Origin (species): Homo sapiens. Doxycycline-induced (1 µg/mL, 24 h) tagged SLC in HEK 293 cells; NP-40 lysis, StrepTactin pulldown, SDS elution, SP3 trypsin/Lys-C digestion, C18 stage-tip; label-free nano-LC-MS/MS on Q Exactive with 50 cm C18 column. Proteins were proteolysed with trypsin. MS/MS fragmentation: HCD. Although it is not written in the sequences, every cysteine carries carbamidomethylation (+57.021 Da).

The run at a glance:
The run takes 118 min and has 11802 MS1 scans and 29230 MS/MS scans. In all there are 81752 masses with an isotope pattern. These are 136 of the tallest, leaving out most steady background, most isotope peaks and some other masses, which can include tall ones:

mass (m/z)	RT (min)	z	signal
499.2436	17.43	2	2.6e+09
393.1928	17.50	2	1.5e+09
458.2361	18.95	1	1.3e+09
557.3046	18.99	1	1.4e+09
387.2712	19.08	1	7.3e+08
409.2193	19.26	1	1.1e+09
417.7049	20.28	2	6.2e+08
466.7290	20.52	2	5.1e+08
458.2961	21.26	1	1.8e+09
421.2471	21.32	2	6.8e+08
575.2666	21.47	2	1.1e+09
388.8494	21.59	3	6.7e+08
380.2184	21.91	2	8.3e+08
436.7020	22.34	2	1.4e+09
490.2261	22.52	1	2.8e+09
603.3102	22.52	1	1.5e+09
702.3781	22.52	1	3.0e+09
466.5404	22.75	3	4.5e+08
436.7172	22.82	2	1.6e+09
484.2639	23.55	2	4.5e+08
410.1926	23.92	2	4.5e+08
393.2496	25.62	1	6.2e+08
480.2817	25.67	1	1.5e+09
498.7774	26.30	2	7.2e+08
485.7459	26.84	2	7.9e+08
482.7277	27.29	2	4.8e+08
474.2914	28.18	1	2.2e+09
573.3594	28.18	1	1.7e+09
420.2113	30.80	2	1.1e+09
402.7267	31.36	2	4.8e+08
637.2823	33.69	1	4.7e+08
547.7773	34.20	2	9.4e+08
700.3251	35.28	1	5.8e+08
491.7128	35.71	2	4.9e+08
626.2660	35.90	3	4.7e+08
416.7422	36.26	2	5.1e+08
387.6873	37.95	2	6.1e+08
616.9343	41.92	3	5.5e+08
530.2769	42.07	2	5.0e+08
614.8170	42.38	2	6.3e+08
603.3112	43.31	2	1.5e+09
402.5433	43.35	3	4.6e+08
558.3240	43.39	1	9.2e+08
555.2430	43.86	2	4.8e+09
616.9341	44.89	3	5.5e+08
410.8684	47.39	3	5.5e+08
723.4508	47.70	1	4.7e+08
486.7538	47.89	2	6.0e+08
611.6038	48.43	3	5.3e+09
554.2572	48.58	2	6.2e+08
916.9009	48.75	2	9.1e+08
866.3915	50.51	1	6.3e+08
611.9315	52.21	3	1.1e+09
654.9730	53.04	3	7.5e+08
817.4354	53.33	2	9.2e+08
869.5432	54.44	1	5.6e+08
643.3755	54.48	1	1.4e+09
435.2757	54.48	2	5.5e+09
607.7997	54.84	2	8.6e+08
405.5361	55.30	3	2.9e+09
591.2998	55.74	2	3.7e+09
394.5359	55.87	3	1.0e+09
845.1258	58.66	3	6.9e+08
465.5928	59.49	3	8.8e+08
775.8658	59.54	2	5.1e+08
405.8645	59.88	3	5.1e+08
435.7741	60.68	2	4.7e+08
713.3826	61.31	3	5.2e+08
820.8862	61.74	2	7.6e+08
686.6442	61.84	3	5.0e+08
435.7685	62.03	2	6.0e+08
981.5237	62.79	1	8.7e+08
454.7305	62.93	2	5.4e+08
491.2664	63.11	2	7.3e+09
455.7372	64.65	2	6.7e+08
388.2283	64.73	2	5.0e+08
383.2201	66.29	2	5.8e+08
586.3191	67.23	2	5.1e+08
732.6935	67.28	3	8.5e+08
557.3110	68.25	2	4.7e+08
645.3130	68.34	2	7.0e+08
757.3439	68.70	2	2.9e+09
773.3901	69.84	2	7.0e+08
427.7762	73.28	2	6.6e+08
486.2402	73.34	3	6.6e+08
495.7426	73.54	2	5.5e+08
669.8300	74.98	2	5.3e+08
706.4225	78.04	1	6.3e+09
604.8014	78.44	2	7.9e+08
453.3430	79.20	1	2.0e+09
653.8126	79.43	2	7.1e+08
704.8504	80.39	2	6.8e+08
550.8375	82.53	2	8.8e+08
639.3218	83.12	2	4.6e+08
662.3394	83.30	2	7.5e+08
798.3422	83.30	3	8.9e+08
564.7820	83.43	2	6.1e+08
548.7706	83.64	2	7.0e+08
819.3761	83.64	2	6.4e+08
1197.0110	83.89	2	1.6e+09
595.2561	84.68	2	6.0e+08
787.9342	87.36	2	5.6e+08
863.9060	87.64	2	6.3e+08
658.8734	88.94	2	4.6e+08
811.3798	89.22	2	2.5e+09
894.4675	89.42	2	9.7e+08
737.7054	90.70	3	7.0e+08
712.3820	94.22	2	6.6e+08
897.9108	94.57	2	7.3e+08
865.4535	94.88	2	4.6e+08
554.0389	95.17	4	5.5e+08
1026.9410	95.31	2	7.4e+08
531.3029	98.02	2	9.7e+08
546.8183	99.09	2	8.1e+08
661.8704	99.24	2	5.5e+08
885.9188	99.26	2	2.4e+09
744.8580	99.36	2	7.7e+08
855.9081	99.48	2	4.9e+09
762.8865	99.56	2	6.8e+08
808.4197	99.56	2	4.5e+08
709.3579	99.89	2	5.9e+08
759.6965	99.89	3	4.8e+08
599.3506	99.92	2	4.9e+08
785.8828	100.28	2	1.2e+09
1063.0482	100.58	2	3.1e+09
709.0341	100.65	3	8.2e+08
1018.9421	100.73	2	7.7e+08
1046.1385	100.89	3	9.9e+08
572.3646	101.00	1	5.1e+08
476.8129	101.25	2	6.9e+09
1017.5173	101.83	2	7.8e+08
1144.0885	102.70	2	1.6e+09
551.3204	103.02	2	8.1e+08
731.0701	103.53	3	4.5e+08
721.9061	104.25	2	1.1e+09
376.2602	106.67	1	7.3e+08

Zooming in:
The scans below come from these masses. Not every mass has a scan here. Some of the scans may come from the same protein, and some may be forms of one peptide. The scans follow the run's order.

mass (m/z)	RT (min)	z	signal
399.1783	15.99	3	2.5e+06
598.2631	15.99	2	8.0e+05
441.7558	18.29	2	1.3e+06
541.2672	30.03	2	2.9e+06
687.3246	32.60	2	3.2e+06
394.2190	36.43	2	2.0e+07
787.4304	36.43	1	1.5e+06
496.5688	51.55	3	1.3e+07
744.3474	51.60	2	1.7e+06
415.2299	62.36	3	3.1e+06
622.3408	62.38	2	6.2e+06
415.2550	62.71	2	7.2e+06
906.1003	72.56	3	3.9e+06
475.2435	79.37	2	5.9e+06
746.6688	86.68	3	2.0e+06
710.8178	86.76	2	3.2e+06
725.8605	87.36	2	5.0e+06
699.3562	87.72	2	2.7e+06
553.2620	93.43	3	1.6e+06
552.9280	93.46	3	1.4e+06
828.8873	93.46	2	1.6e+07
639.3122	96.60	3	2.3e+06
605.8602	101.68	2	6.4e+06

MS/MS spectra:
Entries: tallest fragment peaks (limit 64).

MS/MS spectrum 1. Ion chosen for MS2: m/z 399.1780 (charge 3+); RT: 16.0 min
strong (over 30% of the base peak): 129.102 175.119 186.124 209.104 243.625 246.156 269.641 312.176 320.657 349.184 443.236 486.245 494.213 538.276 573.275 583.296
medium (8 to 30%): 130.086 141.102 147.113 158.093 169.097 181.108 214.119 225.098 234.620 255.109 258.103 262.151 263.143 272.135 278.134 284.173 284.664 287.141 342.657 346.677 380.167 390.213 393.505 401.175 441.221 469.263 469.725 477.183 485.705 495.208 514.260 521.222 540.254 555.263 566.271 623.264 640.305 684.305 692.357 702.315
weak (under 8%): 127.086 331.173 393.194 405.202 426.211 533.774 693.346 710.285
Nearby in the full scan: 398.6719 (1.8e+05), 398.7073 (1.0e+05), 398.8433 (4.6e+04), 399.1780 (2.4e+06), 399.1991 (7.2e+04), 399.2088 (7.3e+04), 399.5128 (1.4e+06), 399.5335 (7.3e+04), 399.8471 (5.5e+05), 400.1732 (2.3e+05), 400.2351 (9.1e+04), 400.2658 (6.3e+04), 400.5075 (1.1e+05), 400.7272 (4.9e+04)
Top hit: HAGNNESHSSR (high)
Protein: Phosphatidylserine synthase 1 (PTDSS1, P48651)
What each peak is:
| m/z | ion |
|---|---|
| 158.093 | y1-NH3 |
| 175.119 | y1 |
| 181.108 | a2 |
| 209.104 | b2 |
| 225.098 | internal-SH |
| 234.620 | y4-H2O^2+ |
| 243.625 | y4^2+ |
| 262.151 | y2 |
| 278.134 | y5-H2O^2+ |
| 287.141 | y5^2+ |
| 331.173 | y3-H2O |
| 342.657 | y6-H2O^2+ |
| 349.184 | y3 |
| 380.167 | b4 |
| 393.505 | prec-NH3^3+ |
| 477.183 | b5-NH3 |
| 485.705 | y9-NH3^2+ |
| 486.245 | y4 |
| 494.213 | b5 |
| 521.222 | y10-NH3^2+ |
| 555.263 | y5-H2O |
| 573.275 | y5 |
| 684.305 | y6-H2O |
| 702.315 | y6 |
| 710.285 | b7 |

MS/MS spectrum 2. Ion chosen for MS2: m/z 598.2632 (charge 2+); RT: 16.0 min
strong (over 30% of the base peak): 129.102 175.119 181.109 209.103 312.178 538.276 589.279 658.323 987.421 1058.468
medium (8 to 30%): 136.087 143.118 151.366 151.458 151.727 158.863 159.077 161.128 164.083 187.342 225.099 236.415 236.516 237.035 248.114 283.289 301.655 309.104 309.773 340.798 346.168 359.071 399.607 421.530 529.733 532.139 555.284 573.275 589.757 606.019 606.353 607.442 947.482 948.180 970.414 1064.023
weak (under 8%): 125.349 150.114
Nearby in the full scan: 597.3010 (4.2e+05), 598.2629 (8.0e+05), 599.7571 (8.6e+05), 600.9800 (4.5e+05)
Same neutral mass as scan 1, in a different charge state and at about the same time. Recurring here: that scan's b2, y1 and y5.
Top hit: HAGNNESHSSR (fairly high)
Protein: Phosphatidylserine synthase 1 (PTDSS1, P48651)
What each peak is:
| m/z | ion |
|---|---|
| 175.119 | y1 |
| 181.109 | a2 |
| 209.103 | b2 |
| 225.099 | internal-SH |
| 248.114 | b3-H2O |
| 529.733 | y10^2+ |
| 573.275 | y5 |
| 987.421 | y9 |
| 1058.468 | y10 |

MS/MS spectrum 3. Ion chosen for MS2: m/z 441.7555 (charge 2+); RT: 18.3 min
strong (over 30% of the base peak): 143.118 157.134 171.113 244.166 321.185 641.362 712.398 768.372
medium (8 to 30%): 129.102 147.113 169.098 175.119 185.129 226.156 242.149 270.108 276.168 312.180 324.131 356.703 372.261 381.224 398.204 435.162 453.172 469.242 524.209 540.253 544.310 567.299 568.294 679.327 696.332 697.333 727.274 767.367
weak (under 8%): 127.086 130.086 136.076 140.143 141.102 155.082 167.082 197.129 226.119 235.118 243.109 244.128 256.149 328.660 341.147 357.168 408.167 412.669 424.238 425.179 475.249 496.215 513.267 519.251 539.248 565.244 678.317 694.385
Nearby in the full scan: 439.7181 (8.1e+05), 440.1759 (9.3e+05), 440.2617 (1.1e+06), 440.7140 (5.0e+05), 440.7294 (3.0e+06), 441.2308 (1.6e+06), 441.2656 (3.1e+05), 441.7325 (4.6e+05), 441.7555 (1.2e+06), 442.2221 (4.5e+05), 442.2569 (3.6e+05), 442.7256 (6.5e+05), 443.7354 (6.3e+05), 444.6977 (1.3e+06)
Top hit: AVAPGDKPK (high)
Protein: Anion exchange protein 2 (SLC4A2, P04920)
What each peak is:
| m/z | ion |
|---|---|
| 127.086 | internal-PG-CO |
| 129.102 | y1-H2O |
| 130.086 | y1-NH3 |
| 141.102 | internal-AP-CO |
| 143.118 | a2 |
| 147.113 | y1 |
| 155.082 | internal-PG |
| 169.098 | internal-AP |
| 171.113 | b2 |
| 226.119 | internal-APG |
| 226.156 | y2-H2O |
| 242.149 | b3 |
| 244.128 | internal-DK |
| 244.166 | y2 |
| 270.108 | internal-PGD |
| 312.180 | y6-H2O^2+ |
| 321.185 | y6^2+ |
| 341.147 | internal-APGD |
| 356.703 | y7^2+ |
| 372.261 | y3 |
| 398.204 | internal-PGDK |
| 544.310 | y5 |
| 641.362 | y6 |
| 694.385 | y7-H2O |
| 712.398 | y7 |

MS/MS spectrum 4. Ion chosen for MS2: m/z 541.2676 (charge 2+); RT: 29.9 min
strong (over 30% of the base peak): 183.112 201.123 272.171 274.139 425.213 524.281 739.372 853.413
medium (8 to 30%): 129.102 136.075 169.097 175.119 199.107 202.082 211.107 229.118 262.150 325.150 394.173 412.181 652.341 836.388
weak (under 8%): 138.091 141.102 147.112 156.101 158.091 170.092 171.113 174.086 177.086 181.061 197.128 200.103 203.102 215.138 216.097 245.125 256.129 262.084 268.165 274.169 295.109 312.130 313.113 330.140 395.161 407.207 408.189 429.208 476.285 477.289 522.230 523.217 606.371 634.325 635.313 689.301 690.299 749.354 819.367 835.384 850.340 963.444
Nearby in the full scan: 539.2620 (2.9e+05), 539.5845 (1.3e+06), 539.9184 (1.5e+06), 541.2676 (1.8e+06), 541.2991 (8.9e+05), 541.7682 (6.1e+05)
Top hit: EVNSQVYSR (high)
Protein: Probable phospholipid-transporting ATPase IIA (ATP9A, O75110)
What each peak is:
| m/z | ion |
|---|---|
| 136.075 | imm(Y) |
| 158.091 | y1-NH3 |
| 174.086 | internal-NS-CO |
| 175.119 | y1 |
| 201.123 | a2 |
| 202.082 | internal-NS |
| 211.107 | b2-H2O |
| 216.097 | internal-SQ |
| 229.118 | b2 |
| 245.125 | y2-NH3 |
| 262.150 | y2 |
| 312.130 | internal-NSQ-H2O |
| 325.150 | b3-H2O |
| 330.140 | internal-NSQ |
| 407.207 | y3-H2O |
| 408.189 | y3-NH3 |
| 412.181 | b4-H2O |
| 425.213 | y3 |
| 429.208 | internal-VNSQ |
| 524.281 | y4 |
| 634.325 | y5-H2O |
| 635.313 | y5-NH3 |
| 652.341 | y5 |
| 739.372 | y6 |
| 836.388 | y7-NH3 |
| 853.413 | y7 |

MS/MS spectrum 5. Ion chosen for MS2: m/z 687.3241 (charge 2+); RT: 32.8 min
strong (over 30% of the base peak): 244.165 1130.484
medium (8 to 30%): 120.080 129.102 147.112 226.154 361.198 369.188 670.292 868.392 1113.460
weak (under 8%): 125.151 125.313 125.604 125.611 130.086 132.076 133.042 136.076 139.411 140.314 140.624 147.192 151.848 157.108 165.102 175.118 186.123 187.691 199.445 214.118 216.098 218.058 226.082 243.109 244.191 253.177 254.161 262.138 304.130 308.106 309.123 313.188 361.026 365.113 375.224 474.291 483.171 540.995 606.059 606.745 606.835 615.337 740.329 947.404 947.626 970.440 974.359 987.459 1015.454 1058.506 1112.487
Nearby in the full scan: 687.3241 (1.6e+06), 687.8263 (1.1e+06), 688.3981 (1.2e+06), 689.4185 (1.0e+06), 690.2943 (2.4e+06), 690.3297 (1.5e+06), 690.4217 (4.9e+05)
Top hit: RPDNQEGAFDPK (high)
Protein: RING finger protein 145 (RNF145, Q96MT1)
What each peak is:
| m/z | ion |
|---|---|
| 120.080 | imm(F) |
| 129.102 | y1-H2O |
| 130.086 | y1-NH3 |
| 147.112 | y1 |
| 226.154 | y2-H2O |
| 243.109 | internal-NQ |
| 244.165 | y2 |
| 254.161 | b2 |
| 369.188 | b3 |
| 740.329 | b6 |
| 868.392 | b8 |
| 987.459 | y9-H2O |
| 1015.454 | b9 |
| 1113.460 | b10-NH3 |
| 1130.484 | b10 |

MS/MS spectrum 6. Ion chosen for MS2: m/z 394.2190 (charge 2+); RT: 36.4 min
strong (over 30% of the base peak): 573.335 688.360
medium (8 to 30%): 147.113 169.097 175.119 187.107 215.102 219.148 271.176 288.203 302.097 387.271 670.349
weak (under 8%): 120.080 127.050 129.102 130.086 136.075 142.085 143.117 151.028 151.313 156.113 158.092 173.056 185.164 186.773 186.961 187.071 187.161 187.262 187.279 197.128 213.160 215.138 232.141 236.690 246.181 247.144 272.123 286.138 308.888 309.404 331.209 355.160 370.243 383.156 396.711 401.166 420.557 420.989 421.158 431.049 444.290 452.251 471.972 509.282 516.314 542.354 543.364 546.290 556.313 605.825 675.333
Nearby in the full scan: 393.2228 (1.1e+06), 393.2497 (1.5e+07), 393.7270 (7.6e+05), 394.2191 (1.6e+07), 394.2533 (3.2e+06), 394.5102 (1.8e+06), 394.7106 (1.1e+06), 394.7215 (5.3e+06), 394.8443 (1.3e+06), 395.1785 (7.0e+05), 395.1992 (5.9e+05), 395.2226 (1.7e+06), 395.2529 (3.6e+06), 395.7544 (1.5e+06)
Top hit: VDGEVLR (high)
Protein: Endoplasmic reticulum-Golgi intermediate compartment protein 3 (ERGIC3, Q9Y282)
What each peak is:
| m/z | ion |
|---|---|
| 158.092 | y1-NH3 |
| 173.056 | internal-DG |
| 175.119 | y1 |
| 185.164 | internal-VL-CO |
| 187.071 | internal-GE |
| 187.107 | a2 |
| 213.160 | internal-VL |
| 215.102 | b2 |
| 271.176 | y2-NH3 |
| 272.123 | b3 |
| 286.138 | internal-GEV |
| 288.203 | y2 |
| 302.097 | internal-DGE |
| 370.243 | y3-NH3 |
| 383.156 | b4-H2O |
| 387.271 | y3 |
| 401.166 | b4 |
| 516.314 | y4 |
| 556.313 | y5-NH3 |
| 573.335 | y5 |
| 670.349 | y6-H2O |
| 688.360 | y6 |

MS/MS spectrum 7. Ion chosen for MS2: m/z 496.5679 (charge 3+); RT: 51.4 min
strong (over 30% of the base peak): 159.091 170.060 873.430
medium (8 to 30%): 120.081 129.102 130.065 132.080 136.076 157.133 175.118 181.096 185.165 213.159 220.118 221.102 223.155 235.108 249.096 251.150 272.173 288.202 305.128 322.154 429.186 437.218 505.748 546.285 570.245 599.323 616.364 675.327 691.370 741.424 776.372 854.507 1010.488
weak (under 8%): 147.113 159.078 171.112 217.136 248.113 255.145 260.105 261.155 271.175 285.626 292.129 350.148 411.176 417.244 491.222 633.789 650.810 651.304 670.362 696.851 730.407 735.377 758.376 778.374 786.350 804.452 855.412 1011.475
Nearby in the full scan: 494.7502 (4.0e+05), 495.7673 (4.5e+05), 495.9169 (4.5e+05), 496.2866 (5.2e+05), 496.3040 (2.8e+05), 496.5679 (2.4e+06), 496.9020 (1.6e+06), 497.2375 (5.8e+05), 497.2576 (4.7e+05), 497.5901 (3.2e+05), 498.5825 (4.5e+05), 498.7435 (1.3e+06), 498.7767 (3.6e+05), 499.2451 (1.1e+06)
Top hit: WYQHPTEEELR (high)
Protein: Transmembrane protein 161B (TMEM161B, Q8NDZ6)
What each peak is:
| m/z | ion |
|---|---|
| 136.076 | imm(Y) |
| 159.091 | imm(W) |
| 175.118 | y1 |
| 271.175 | y2-NH3 |
| 288.202 | y2 |
| 292.129 | internal-YQ |
| 322.154 | a2 |
| 350.148 | b2 |
| 417.244 | y3 |
| 429.186 | internal-YQH |
| 437.218 | y7^2+ |
| 505.748 | y8^2+ |
| 546.285 | y4 |
| 651.304 | y10^2+ |
| 675.327 | y5 |
| 776.372 | y6 |
| 855.412 | y7-H2O |
| 873.430 | y7 |
| 1010.488 | y8 |

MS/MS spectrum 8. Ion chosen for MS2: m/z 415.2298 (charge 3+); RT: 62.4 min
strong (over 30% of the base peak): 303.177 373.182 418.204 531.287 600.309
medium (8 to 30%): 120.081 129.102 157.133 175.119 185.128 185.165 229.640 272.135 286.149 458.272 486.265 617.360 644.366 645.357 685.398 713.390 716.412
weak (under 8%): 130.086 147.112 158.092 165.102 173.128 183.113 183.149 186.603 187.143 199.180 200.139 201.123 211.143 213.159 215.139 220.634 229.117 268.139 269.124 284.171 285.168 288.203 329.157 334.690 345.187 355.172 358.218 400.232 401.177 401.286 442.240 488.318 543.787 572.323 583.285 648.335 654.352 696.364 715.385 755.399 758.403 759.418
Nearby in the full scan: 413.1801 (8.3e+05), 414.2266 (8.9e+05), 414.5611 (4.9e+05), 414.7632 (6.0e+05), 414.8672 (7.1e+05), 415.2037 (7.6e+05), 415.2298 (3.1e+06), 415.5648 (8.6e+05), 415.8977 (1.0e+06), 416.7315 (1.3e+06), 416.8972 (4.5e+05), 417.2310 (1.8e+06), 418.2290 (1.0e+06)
Top hit: RDTINLLDQR (high)
Protein: Golgi membrane protein 1 (GOLM1, Q8NBJ4)
What each peak is:
| m/z | ion |
|---|---|
| 158.092 | y1-NH3 |
| 175.119 | y1 |
| 187.143 | internal-TI-CO |
| 201.123 | internal-LD-CO |
| 215.139 | internal-TI |
| 229.117 | internal-LD |
| 272.135 | b2 |
| 285.168 | y2-H2O |
| 286.149 | y2-NH3 |
| 303.177 | y2 |
| 345.187 | a3 |
| 355.172 | b3-H2O |
| 373.182 | b3 |
| 401.177 | y3-NH3 |
| 418.204 | y3 |
| 458.272 | a4 |
| 486.265 | b4 |
| 531.287 | y4 |
| 583.285 | b5-NH3 |
| 600.309 | b5 |
| 644.366 | y5 |
| 685.398 | a6 |
| 696.364 | b6-NH3 |
| 713.390 | b6 |

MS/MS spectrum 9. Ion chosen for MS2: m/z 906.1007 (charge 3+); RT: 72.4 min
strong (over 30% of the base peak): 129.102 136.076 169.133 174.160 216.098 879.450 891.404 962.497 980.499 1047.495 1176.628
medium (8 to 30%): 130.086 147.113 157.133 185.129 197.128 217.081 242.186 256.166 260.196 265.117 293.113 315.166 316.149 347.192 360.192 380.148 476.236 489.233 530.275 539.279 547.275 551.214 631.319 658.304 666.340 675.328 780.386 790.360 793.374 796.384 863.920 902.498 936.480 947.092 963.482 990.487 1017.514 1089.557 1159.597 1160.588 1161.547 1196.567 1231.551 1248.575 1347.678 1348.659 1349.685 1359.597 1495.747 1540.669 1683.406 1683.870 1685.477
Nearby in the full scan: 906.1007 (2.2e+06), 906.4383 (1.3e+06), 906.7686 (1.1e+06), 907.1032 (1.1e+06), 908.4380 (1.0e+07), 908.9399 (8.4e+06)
Top hit: AIALCHNVTPVYESNGVTDQAEAEK (high)
Protein: Probable phospholipid-transporting ATPase IIA (ATP9A, O75110)
What each peak is:
| m/z | ion |
|---|---|
| 129.102 | y1-H2O |
| 130.086 | y1-NH3 |
| 136.076 | imm(Y) |
| 147.113 | y1 |
| 157.133 | a2 |
| 169.133 | internal-PV-CO |
| 185.129 | b2 |
| 197.128 | internal-PV |
| 217.081 | internal-ES |
| 256.166 | b3 |
| 265.117 | internal-YE-CO |
| 293.113 | internal-YE |
| 315.166 | internal-NVT |
| 316.149 | internal-VTD |
| 347.192 | y3 |
| 360.192 | internal-PVY |
| 380.148 | internal-YES |
| 476.236 | y4 |
| 489.233 | internal-PVYE |
| 530.275 | b10-H2O^2+ |
| 539.279 | b10^2+ |
| 547.275 | y5 |
| 658.304 | y6-NH3 |
| 666.340 | b6 |
| 675.328 | y6 |
| 780.386 | b7 |
| 790.360 | y7 |
| 863.920 | b16^2+ |
| 879.450 | b8 |
| 891.404 | y8 |
| 962.497 | b9-H2O |
| 963.482 | b9-NH3 |
| 980.499 | b9 |
| 990.487 | y9 |
| 1047.495 | y10 |
| 1159.597 | b11-NH3 |
| 1161.547 | y11 |
| 1176.628 | b11 |
| 1231.551 | y12-NH3 |
| 1248.575 | y12 |
| 1359.597 | y13-H2O |
| 1540.669 | y14 |

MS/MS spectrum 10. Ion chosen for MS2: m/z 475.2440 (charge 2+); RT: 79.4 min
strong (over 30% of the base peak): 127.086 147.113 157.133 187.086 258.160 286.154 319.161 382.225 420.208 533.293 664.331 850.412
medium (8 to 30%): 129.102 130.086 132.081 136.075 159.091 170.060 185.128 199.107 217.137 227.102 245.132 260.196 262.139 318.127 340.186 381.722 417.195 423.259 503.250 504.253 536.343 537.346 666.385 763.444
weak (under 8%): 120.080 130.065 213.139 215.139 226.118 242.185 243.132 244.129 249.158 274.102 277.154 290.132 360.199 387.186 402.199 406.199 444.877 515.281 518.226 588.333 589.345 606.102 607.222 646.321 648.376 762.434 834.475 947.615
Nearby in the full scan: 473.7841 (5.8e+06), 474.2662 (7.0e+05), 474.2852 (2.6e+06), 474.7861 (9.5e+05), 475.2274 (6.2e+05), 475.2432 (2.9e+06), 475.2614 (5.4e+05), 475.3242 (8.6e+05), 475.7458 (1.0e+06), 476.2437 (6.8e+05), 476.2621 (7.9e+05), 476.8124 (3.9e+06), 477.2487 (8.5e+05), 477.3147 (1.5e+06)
Top hit: VWMLTGDK (high)
Protein: Probable phospholipid-transporting ATPase IIA (ATP9A, O75110)
What each peak is:
| m/z | ion |
|---|---|
| 129.102 | y1-H2O |
| 130.086 | y1-NH3 |
| 147.113 | y1 |
| 159.091 | imm(W) |
| 215.139 | internal-LT |
| 217.137 | internal-ML-CO |
| 244.129 | y2-H2O |
| 245.132 | internal-ML |
| 258.160 | a2 |
| 262.139 | y2 |
| 274.102 | internal-TGD |
| 286.154 | b2 |
| 290.132 | internal-WM-CO |
| 318.127 | internal-WM |
| 319.161 | y3 |
| 387.186 | internal-LTGD |
| 402.199 | y4-H2O |
| 417.195 | b3 |
| 420.208 | y4 |
| 515.281 | y5-H2O |
| 533.293 | y5 |
| 646.321 | y6-H2O |
| 664.331 | y6 |
| 850.412 | y7 |

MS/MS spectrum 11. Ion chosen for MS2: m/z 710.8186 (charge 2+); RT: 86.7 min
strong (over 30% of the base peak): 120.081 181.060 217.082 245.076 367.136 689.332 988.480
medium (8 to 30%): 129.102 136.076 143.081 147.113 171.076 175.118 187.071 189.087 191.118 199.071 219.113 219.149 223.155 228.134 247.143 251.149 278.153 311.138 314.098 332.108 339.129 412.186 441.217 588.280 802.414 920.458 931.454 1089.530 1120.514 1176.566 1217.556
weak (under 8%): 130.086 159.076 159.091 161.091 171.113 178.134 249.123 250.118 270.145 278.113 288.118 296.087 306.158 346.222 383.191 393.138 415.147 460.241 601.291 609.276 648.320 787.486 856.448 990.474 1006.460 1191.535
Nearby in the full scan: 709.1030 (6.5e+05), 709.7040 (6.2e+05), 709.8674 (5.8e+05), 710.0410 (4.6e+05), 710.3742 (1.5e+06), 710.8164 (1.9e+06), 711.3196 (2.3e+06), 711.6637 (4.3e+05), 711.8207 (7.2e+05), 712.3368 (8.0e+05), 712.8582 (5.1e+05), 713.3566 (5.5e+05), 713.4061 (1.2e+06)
Top hit: DESTGEITFYMK (high)
Protein: Probable phospholipid-transporting ATPase IIA (ATP9A, O75110)
What each peak is:
| m/z | ion |
|---|---|
| 120.081 | imm(F) |
| 129.102 | y1-H2O |
| 130.086 | y1-NH3 |
| 136.076 | imm(Y) |
| 147.113 | y1 |
| 159.076 | internal-TG |
| 161.091 | internal-ST-CO |
| 171.076 | internal-ST-H2O |
| 187.071 | internal-GE |
| 189.087 | internal-ST |
| 217.082 | a2 |
| 245.076 | b2 |
| 249.123 | internal-TF |
| 278.153 | y2 |
| 288.118 | internal-TGE |
| 311.138 | internal-FY |
| 314.098 | b3-H2O |
| 332.108 | b3 |
| 412.186 | internal-TFY |
| 415.147 | b4-H2O |
| 441.217 | y3 |
| 588.280 | y4 |
| 689.332 | y5 |
| 802.414 | y6 |
| 931.454 | y7 |
| 988.480 | y8 |
| 1089.530 | y9 |
| 1176.566 | y10 |

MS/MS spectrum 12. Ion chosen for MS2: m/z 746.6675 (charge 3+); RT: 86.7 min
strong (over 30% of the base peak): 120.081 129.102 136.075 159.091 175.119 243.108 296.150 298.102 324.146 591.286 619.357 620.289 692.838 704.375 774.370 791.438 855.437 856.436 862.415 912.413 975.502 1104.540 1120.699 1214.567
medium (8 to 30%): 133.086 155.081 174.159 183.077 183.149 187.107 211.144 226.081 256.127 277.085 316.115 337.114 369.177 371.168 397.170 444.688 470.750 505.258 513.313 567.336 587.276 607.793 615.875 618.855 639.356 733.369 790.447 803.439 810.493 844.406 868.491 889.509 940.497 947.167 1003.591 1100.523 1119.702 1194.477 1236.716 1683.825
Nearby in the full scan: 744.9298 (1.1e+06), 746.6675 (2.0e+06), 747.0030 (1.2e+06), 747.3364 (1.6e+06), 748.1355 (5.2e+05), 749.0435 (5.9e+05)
Top hit: EADVM[Oxidation]EYAVNCHVITWER (high)
Protein: Phosphatidylserine synthase 1 (PTDSS1, P48651)
What each peak is:
| m/z | ion |
|---|---|
| 136.075 | imm(Y) |
| 159.091 | imm(W) |
| 175.119 | y1 |
| 183.077 | b2-H2O |
| 296.150 | y4^2+ |
| 298.102 | b3-H2O |
| 316.115 | b3 |
| 397.170 | b4-H2O |
| 470.750 | y7^2+ |
| 591.286 | y4 |
| 607.793 | y9^2+ |
| 692.838 | y11^2+ |
| 704.375 | y5 |
| 774.370 | y12^2+ |
| 803.439 | y6 |
| 912.413 | y14^2+ |
| 940.497 | y7 |
| 1100.523 | y8 |
| 1214.567 | y9 |

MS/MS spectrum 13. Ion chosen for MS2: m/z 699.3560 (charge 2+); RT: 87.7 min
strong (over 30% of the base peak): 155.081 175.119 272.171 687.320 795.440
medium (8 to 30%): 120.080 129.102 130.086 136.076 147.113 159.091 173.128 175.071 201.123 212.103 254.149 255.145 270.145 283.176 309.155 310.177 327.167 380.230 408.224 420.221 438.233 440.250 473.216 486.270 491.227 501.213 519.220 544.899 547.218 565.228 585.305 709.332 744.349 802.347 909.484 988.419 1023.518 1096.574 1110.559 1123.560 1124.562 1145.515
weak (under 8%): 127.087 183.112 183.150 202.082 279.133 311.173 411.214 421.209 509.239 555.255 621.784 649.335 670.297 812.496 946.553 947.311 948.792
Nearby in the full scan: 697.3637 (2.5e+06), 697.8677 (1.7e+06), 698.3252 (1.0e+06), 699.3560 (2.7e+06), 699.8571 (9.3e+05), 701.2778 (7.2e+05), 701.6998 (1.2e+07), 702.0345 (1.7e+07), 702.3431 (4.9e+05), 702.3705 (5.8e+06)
Top hit: SSLSNNPLFQYK (high)
Protein: RING finger protein 145 (RNF145, Q96MT1)
What each peak is:
| m/z | ion |
|---|---|
| 120.080 | imm(F) |
| 129.102 | y1-H2O |
| 130.086 | y1-NH3 |
| 136.076 | imm(Y) |
| 147.113 | y1 |
| 175.071 | b2 |
| 270.145 | b3-H2O |
| 310.177 | y2 |
| 420.221 | y3-H2O |
| 421.209 | y3-NH3 |
| 438.233 | y3 |
| 486.270 | internal-PLFQ |
| 585.305 | y4 |
| 649.335 | internal-PLFQY |
| 795.440 | y6 |
| 909.484 | y7 |
| 1023.518 | y8 |
| 1110.559 | y9 |

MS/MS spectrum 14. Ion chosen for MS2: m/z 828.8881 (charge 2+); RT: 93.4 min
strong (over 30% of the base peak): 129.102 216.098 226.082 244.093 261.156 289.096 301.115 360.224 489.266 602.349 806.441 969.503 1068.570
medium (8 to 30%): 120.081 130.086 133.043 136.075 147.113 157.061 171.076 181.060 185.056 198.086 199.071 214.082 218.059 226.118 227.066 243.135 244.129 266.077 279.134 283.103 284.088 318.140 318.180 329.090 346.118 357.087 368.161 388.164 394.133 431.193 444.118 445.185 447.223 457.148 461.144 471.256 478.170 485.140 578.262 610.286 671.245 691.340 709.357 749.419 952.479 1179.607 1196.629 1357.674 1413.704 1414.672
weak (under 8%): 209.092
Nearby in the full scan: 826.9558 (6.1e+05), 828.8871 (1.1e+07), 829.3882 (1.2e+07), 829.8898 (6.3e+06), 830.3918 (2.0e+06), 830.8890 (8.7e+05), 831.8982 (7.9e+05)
Top hit: NEGCQVYGFLEVNK (high)
Protein: Endoplasmic reticulum-Golgi intermediate compartment protein 3 (ERGIC3, Q9Y282)
What each peak is:
| m/z | ion |
|---|---|
| 120.081 | imm(F) |
| 129.102 | y1-H2O |
| 130.086 | y1-NH3 |
| 133.043 | imm(C(cam)) |
| 136.075 | imm(Y) |
| 147.113 | y1 |
| 216.098 | a2 |
| 218.059 | internal-GC |
| 226.082 | b2-H2O |
| 227.066 | b2-NH3 |
| 243.135 | internal-LE |
| 244.093 | b2 |
| 244.129 | y2-NH3 |
| 261.156 | y2 |
| 283.103 | b3-H2O |
| 284.088 | b3-NH3 |
| 289.096 | internal-CQ |
| 301.115 | b3 |
| 318.180 | internal-GFL |
| 346.118 | internal-GCQ |
| 360.224 | y3 |
| 368.161 | internal-YGF |
| 388.164 | internal-CQV |
| 444.118 | b4-NH3 |
| 445.185 | internal-GCQV |
| 447.223 | internal-GFLE |
| 461.144 | b4 |
| 471.256 | y4-H2O |
| 489.266 | y4 |
| 602.349 | y5 |
| 671.245 | b6-NH3 |
| 749.419 | y6 |
| 806.441 | y7 |
| 952.479 | y8-NH3 |
| 969.503 | y8 |
| 1068.570 | y9 |
| 1179.607 | y10-NH3 |
| 1196.629 | y10 |

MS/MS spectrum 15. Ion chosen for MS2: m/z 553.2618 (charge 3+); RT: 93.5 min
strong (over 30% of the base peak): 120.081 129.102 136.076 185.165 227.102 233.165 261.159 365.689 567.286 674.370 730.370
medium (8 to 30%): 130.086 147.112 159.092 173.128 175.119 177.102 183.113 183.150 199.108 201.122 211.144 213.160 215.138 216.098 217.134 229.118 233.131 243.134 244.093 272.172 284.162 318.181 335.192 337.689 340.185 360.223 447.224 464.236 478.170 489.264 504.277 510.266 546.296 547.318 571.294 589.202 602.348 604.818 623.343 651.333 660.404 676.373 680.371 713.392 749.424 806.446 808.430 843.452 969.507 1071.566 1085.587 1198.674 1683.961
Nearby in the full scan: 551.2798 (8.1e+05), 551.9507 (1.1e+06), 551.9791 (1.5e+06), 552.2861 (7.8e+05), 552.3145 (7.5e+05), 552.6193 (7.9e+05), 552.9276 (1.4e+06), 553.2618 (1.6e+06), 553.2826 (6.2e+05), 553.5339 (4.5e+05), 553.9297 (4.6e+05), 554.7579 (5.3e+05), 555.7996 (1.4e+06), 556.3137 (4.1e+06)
Top hit: NEGCQVYGFLEVNK picked at isotope +1 (high)
Protein: Endoplasmic reticulum-Golgi intermediate compartment protein 3 (ERGIC3, Q9Y282)
What each peak is:
| m/z | ion |
|---|---|
| 120.081 | imm(F) |
| 129.102 | y1-H2O |
| 130.086 | y1-NH3 |
| 136.076 | imm(Y) |
| 147.112 | y1 |
| 216.098 | a2 |
| 244.093 | b2 |
| 261.159 | y2 |
| 318.181 | internal-GFL |
| 360.223 | y3 |
| 447.224 | internal-GFLE |
| 489.264 | y4 |
| 589.202 | b5 |
| 602.348 | y5 |
| 749.424 | y6 |
| 806.446 | y7 |
| 969.507 | y8 |

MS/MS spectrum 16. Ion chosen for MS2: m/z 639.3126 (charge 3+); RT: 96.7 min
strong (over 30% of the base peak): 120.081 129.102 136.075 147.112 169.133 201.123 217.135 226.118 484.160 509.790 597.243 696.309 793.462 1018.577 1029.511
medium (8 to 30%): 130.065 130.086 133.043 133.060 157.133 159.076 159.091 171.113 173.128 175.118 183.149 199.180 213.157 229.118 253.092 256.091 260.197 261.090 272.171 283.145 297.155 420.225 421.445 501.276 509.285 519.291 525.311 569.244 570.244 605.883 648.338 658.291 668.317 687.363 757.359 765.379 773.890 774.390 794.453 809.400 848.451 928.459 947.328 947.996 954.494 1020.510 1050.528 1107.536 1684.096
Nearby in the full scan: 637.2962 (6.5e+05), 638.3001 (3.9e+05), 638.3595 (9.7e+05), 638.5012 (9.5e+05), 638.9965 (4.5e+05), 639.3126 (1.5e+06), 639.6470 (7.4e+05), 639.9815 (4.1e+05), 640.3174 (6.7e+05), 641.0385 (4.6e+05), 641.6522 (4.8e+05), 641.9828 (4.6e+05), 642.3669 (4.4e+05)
Top hit: HDCALVISGDSLEVCLK (high)
Protein: Probable phospholipid-transporting ATPase IIA (ATP9A, O75110) (or a close relative)
What each peak is:
| m/z | ion |
|---|---|
| 129.102 | y1-H2O |
| 130.086 | y1-NH3 |
| 133.043 | imm(C(cam)) |
| 147.112 | y1 |
| 253.092 | b2 |
| 260.197 | y2 |
| 420.225 | y3 |
| 484.160 | b4 |
| 519.291 | y4 |
| 569.244 | b11-H2O^2+ |
| 597.243 | b5 |
| 648.338 | y5 |
| 668.317 | a6 |
| 696.309 | b6 |
| 809.400 | b7 |
| 848.451 | y7 |
| 1020.510 | y9 |
| 1107.536 | y10 |

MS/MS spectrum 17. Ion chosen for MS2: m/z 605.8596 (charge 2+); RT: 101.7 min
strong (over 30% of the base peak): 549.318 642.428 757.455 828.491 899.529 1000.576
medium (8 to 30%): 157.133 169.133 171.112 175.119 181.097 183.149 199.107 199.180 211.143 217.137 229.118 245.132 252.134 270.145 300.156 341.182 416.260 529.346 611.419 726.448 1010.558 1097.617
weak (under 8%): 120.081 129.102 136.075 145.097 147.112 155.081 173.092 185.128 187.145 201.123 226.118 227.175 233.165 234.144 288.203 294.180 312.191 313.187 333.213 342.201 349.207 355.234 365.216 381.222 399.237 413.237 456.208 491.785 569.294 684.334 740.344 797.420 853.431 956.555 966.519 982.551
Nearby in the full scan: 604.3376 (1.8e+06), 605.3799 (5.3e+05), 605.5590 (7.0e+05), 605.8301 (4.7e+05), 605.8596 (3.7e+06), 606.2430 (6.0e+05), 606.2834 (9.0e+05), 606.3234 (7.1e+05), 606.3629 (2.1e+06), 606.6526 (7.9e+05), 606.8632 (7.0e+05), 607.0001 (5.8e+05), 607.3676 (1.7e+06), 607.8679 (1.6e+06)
Top hit: LPTAADLLQIR (high)
Protein: Probable phospholipid-transporting ATPase IIA (ATP9A, O75110)
What each peak is:
| m/z | ion |
|---|---|
| 145.097 | internal-TA-CO |
| 155.081 | internal-TA-H2O |
| 171.112 | internal-PT-CO |
| 173.092 | internal-TA |
| 175.119 | y1 |
| 181.097 | internal-PT-H2O |
| 183.149 | a2 |
| 199.107 | internal-PT |
| 199.180 | internal-LL-CO |
| 201.123 | internal-DL-CO |
| 211.143 | b2 |
| 227.175 | internal-LL |
| 229.118 | internal-DL |
| 252.134 | internal-PTA-H2O |
| 270.145 | internal-PTA |
| 288.203 | y2 |
| 294.180 | b3-H2O |
| 312.191 | b3 |
| 341.182 | internal-PTAA |
| 342.201 | internal-DLL |
| 355.234 | internal-LLQ |
| 365.216 | b4-H2O |
| 399.237 | y3-NH3 |
| 416.260 | y3 |
| 456.208 | internal-PTAAD |
| 491.785 | y9-H2O^2+ |
| 529.346 | y4 |
| 549.318 | y10^2+ |
| 569.294 | b6 |
| 642.428 | y5 |
| 757.455 | y6 |
| 828.491 | y7 |
| 899.529 | y8 |
| 1000.576 | y9 |
Looks chimeric with: ALDLLYGMVSK/2 at m/z 605.33, with y1 147.112, b2 185.128, y2 234.144, b3 300.156, y3 333.213, b4 413.237, y6 684.334, y7 797.420

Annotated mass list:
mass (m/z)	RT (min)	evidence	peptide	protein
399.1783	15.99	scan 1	HAGNNESHSSR	PTDSS1
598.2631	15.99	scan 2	HAGNNESHSSR	PTDSS1
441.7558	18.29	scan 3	AVAPGDKPK	SLC4A2
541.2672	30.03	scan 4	EVNSQVYSR	ATP9A
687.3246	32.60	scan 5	RPDNQEGAFDPK	RNF145
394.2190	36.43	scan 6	VDGEVLR	ERGIC3
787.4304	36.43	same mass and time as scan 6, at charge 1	VDGEVLR	ERGIC3
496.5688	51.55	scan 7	WYQHPTEEELR	TMEM161B
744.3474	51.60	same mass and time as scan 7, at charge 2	WYQHPTEEELR	TMEM161B
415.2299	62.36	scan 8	RDTINLLDQR	GOLM1
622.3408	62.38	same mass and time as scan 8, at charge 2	RDTINLLDQR	GOLM1
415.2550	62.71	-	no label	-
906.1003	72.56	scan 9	AIALCHNVTPVYESNGVTDQAEAEK	ATP9A
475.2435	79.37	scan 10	VWMLTGDK	ATP9A
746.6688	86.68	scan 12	EADVM[Oxidation]EYAVNCHVITWER	PTDSS1
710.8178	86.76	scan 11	DESTGEITFYMK	ATP9A
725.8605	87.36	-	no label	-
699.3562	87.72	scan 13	SSLSNNPLFQYK	RNF145
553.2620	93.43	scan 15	NEGCQVYGFLEVNK picked at isotope +1	ERGIC3
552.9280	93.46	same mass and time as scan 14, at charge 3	NEGCQVYGFLEVNK	ERGIC3
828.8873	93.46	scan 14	NEGCQVYGFLEVNK	ERGIC3
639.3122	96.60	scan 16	HDCALVISGDSLEVCLK	ATP9A (or a close relative)
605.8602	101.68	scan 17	LPTAADLLQIR	ATP9A

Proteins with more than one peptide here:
- Scans 1, 2 and 12: 2 peptides of Phosphatidylserine synthase 1 (PTDSS1, P48651). These scans cover residues 143-160 and 446-456 of its 473 residues.
- Scans 4, 9, 10, 11, 16 and 17: 6 peptides of Probable phospholipid-transporting ATPase IIA (ATP9A, O75110). These scans cover residues 133-141, 210-220, 462-486, 557-568, 673-680 and 723-739 of its 1047 residues. 1 of the peptides could also come from a close relative.
- Scans 5 and 13: 2 peptides of RING finger protein 145 (RNF145, Q96MT1). These scans cover residues 41-52 and 636-647 of its 663 residues.
- Scans 6, 14 and 15: 2 peptides of Endoplasmic reticulum-Golgi intermediate compartment protein 3 (ERGIC3, Q9Y282). These scans cover residues 196-209 and 290-296 of its 383 residues.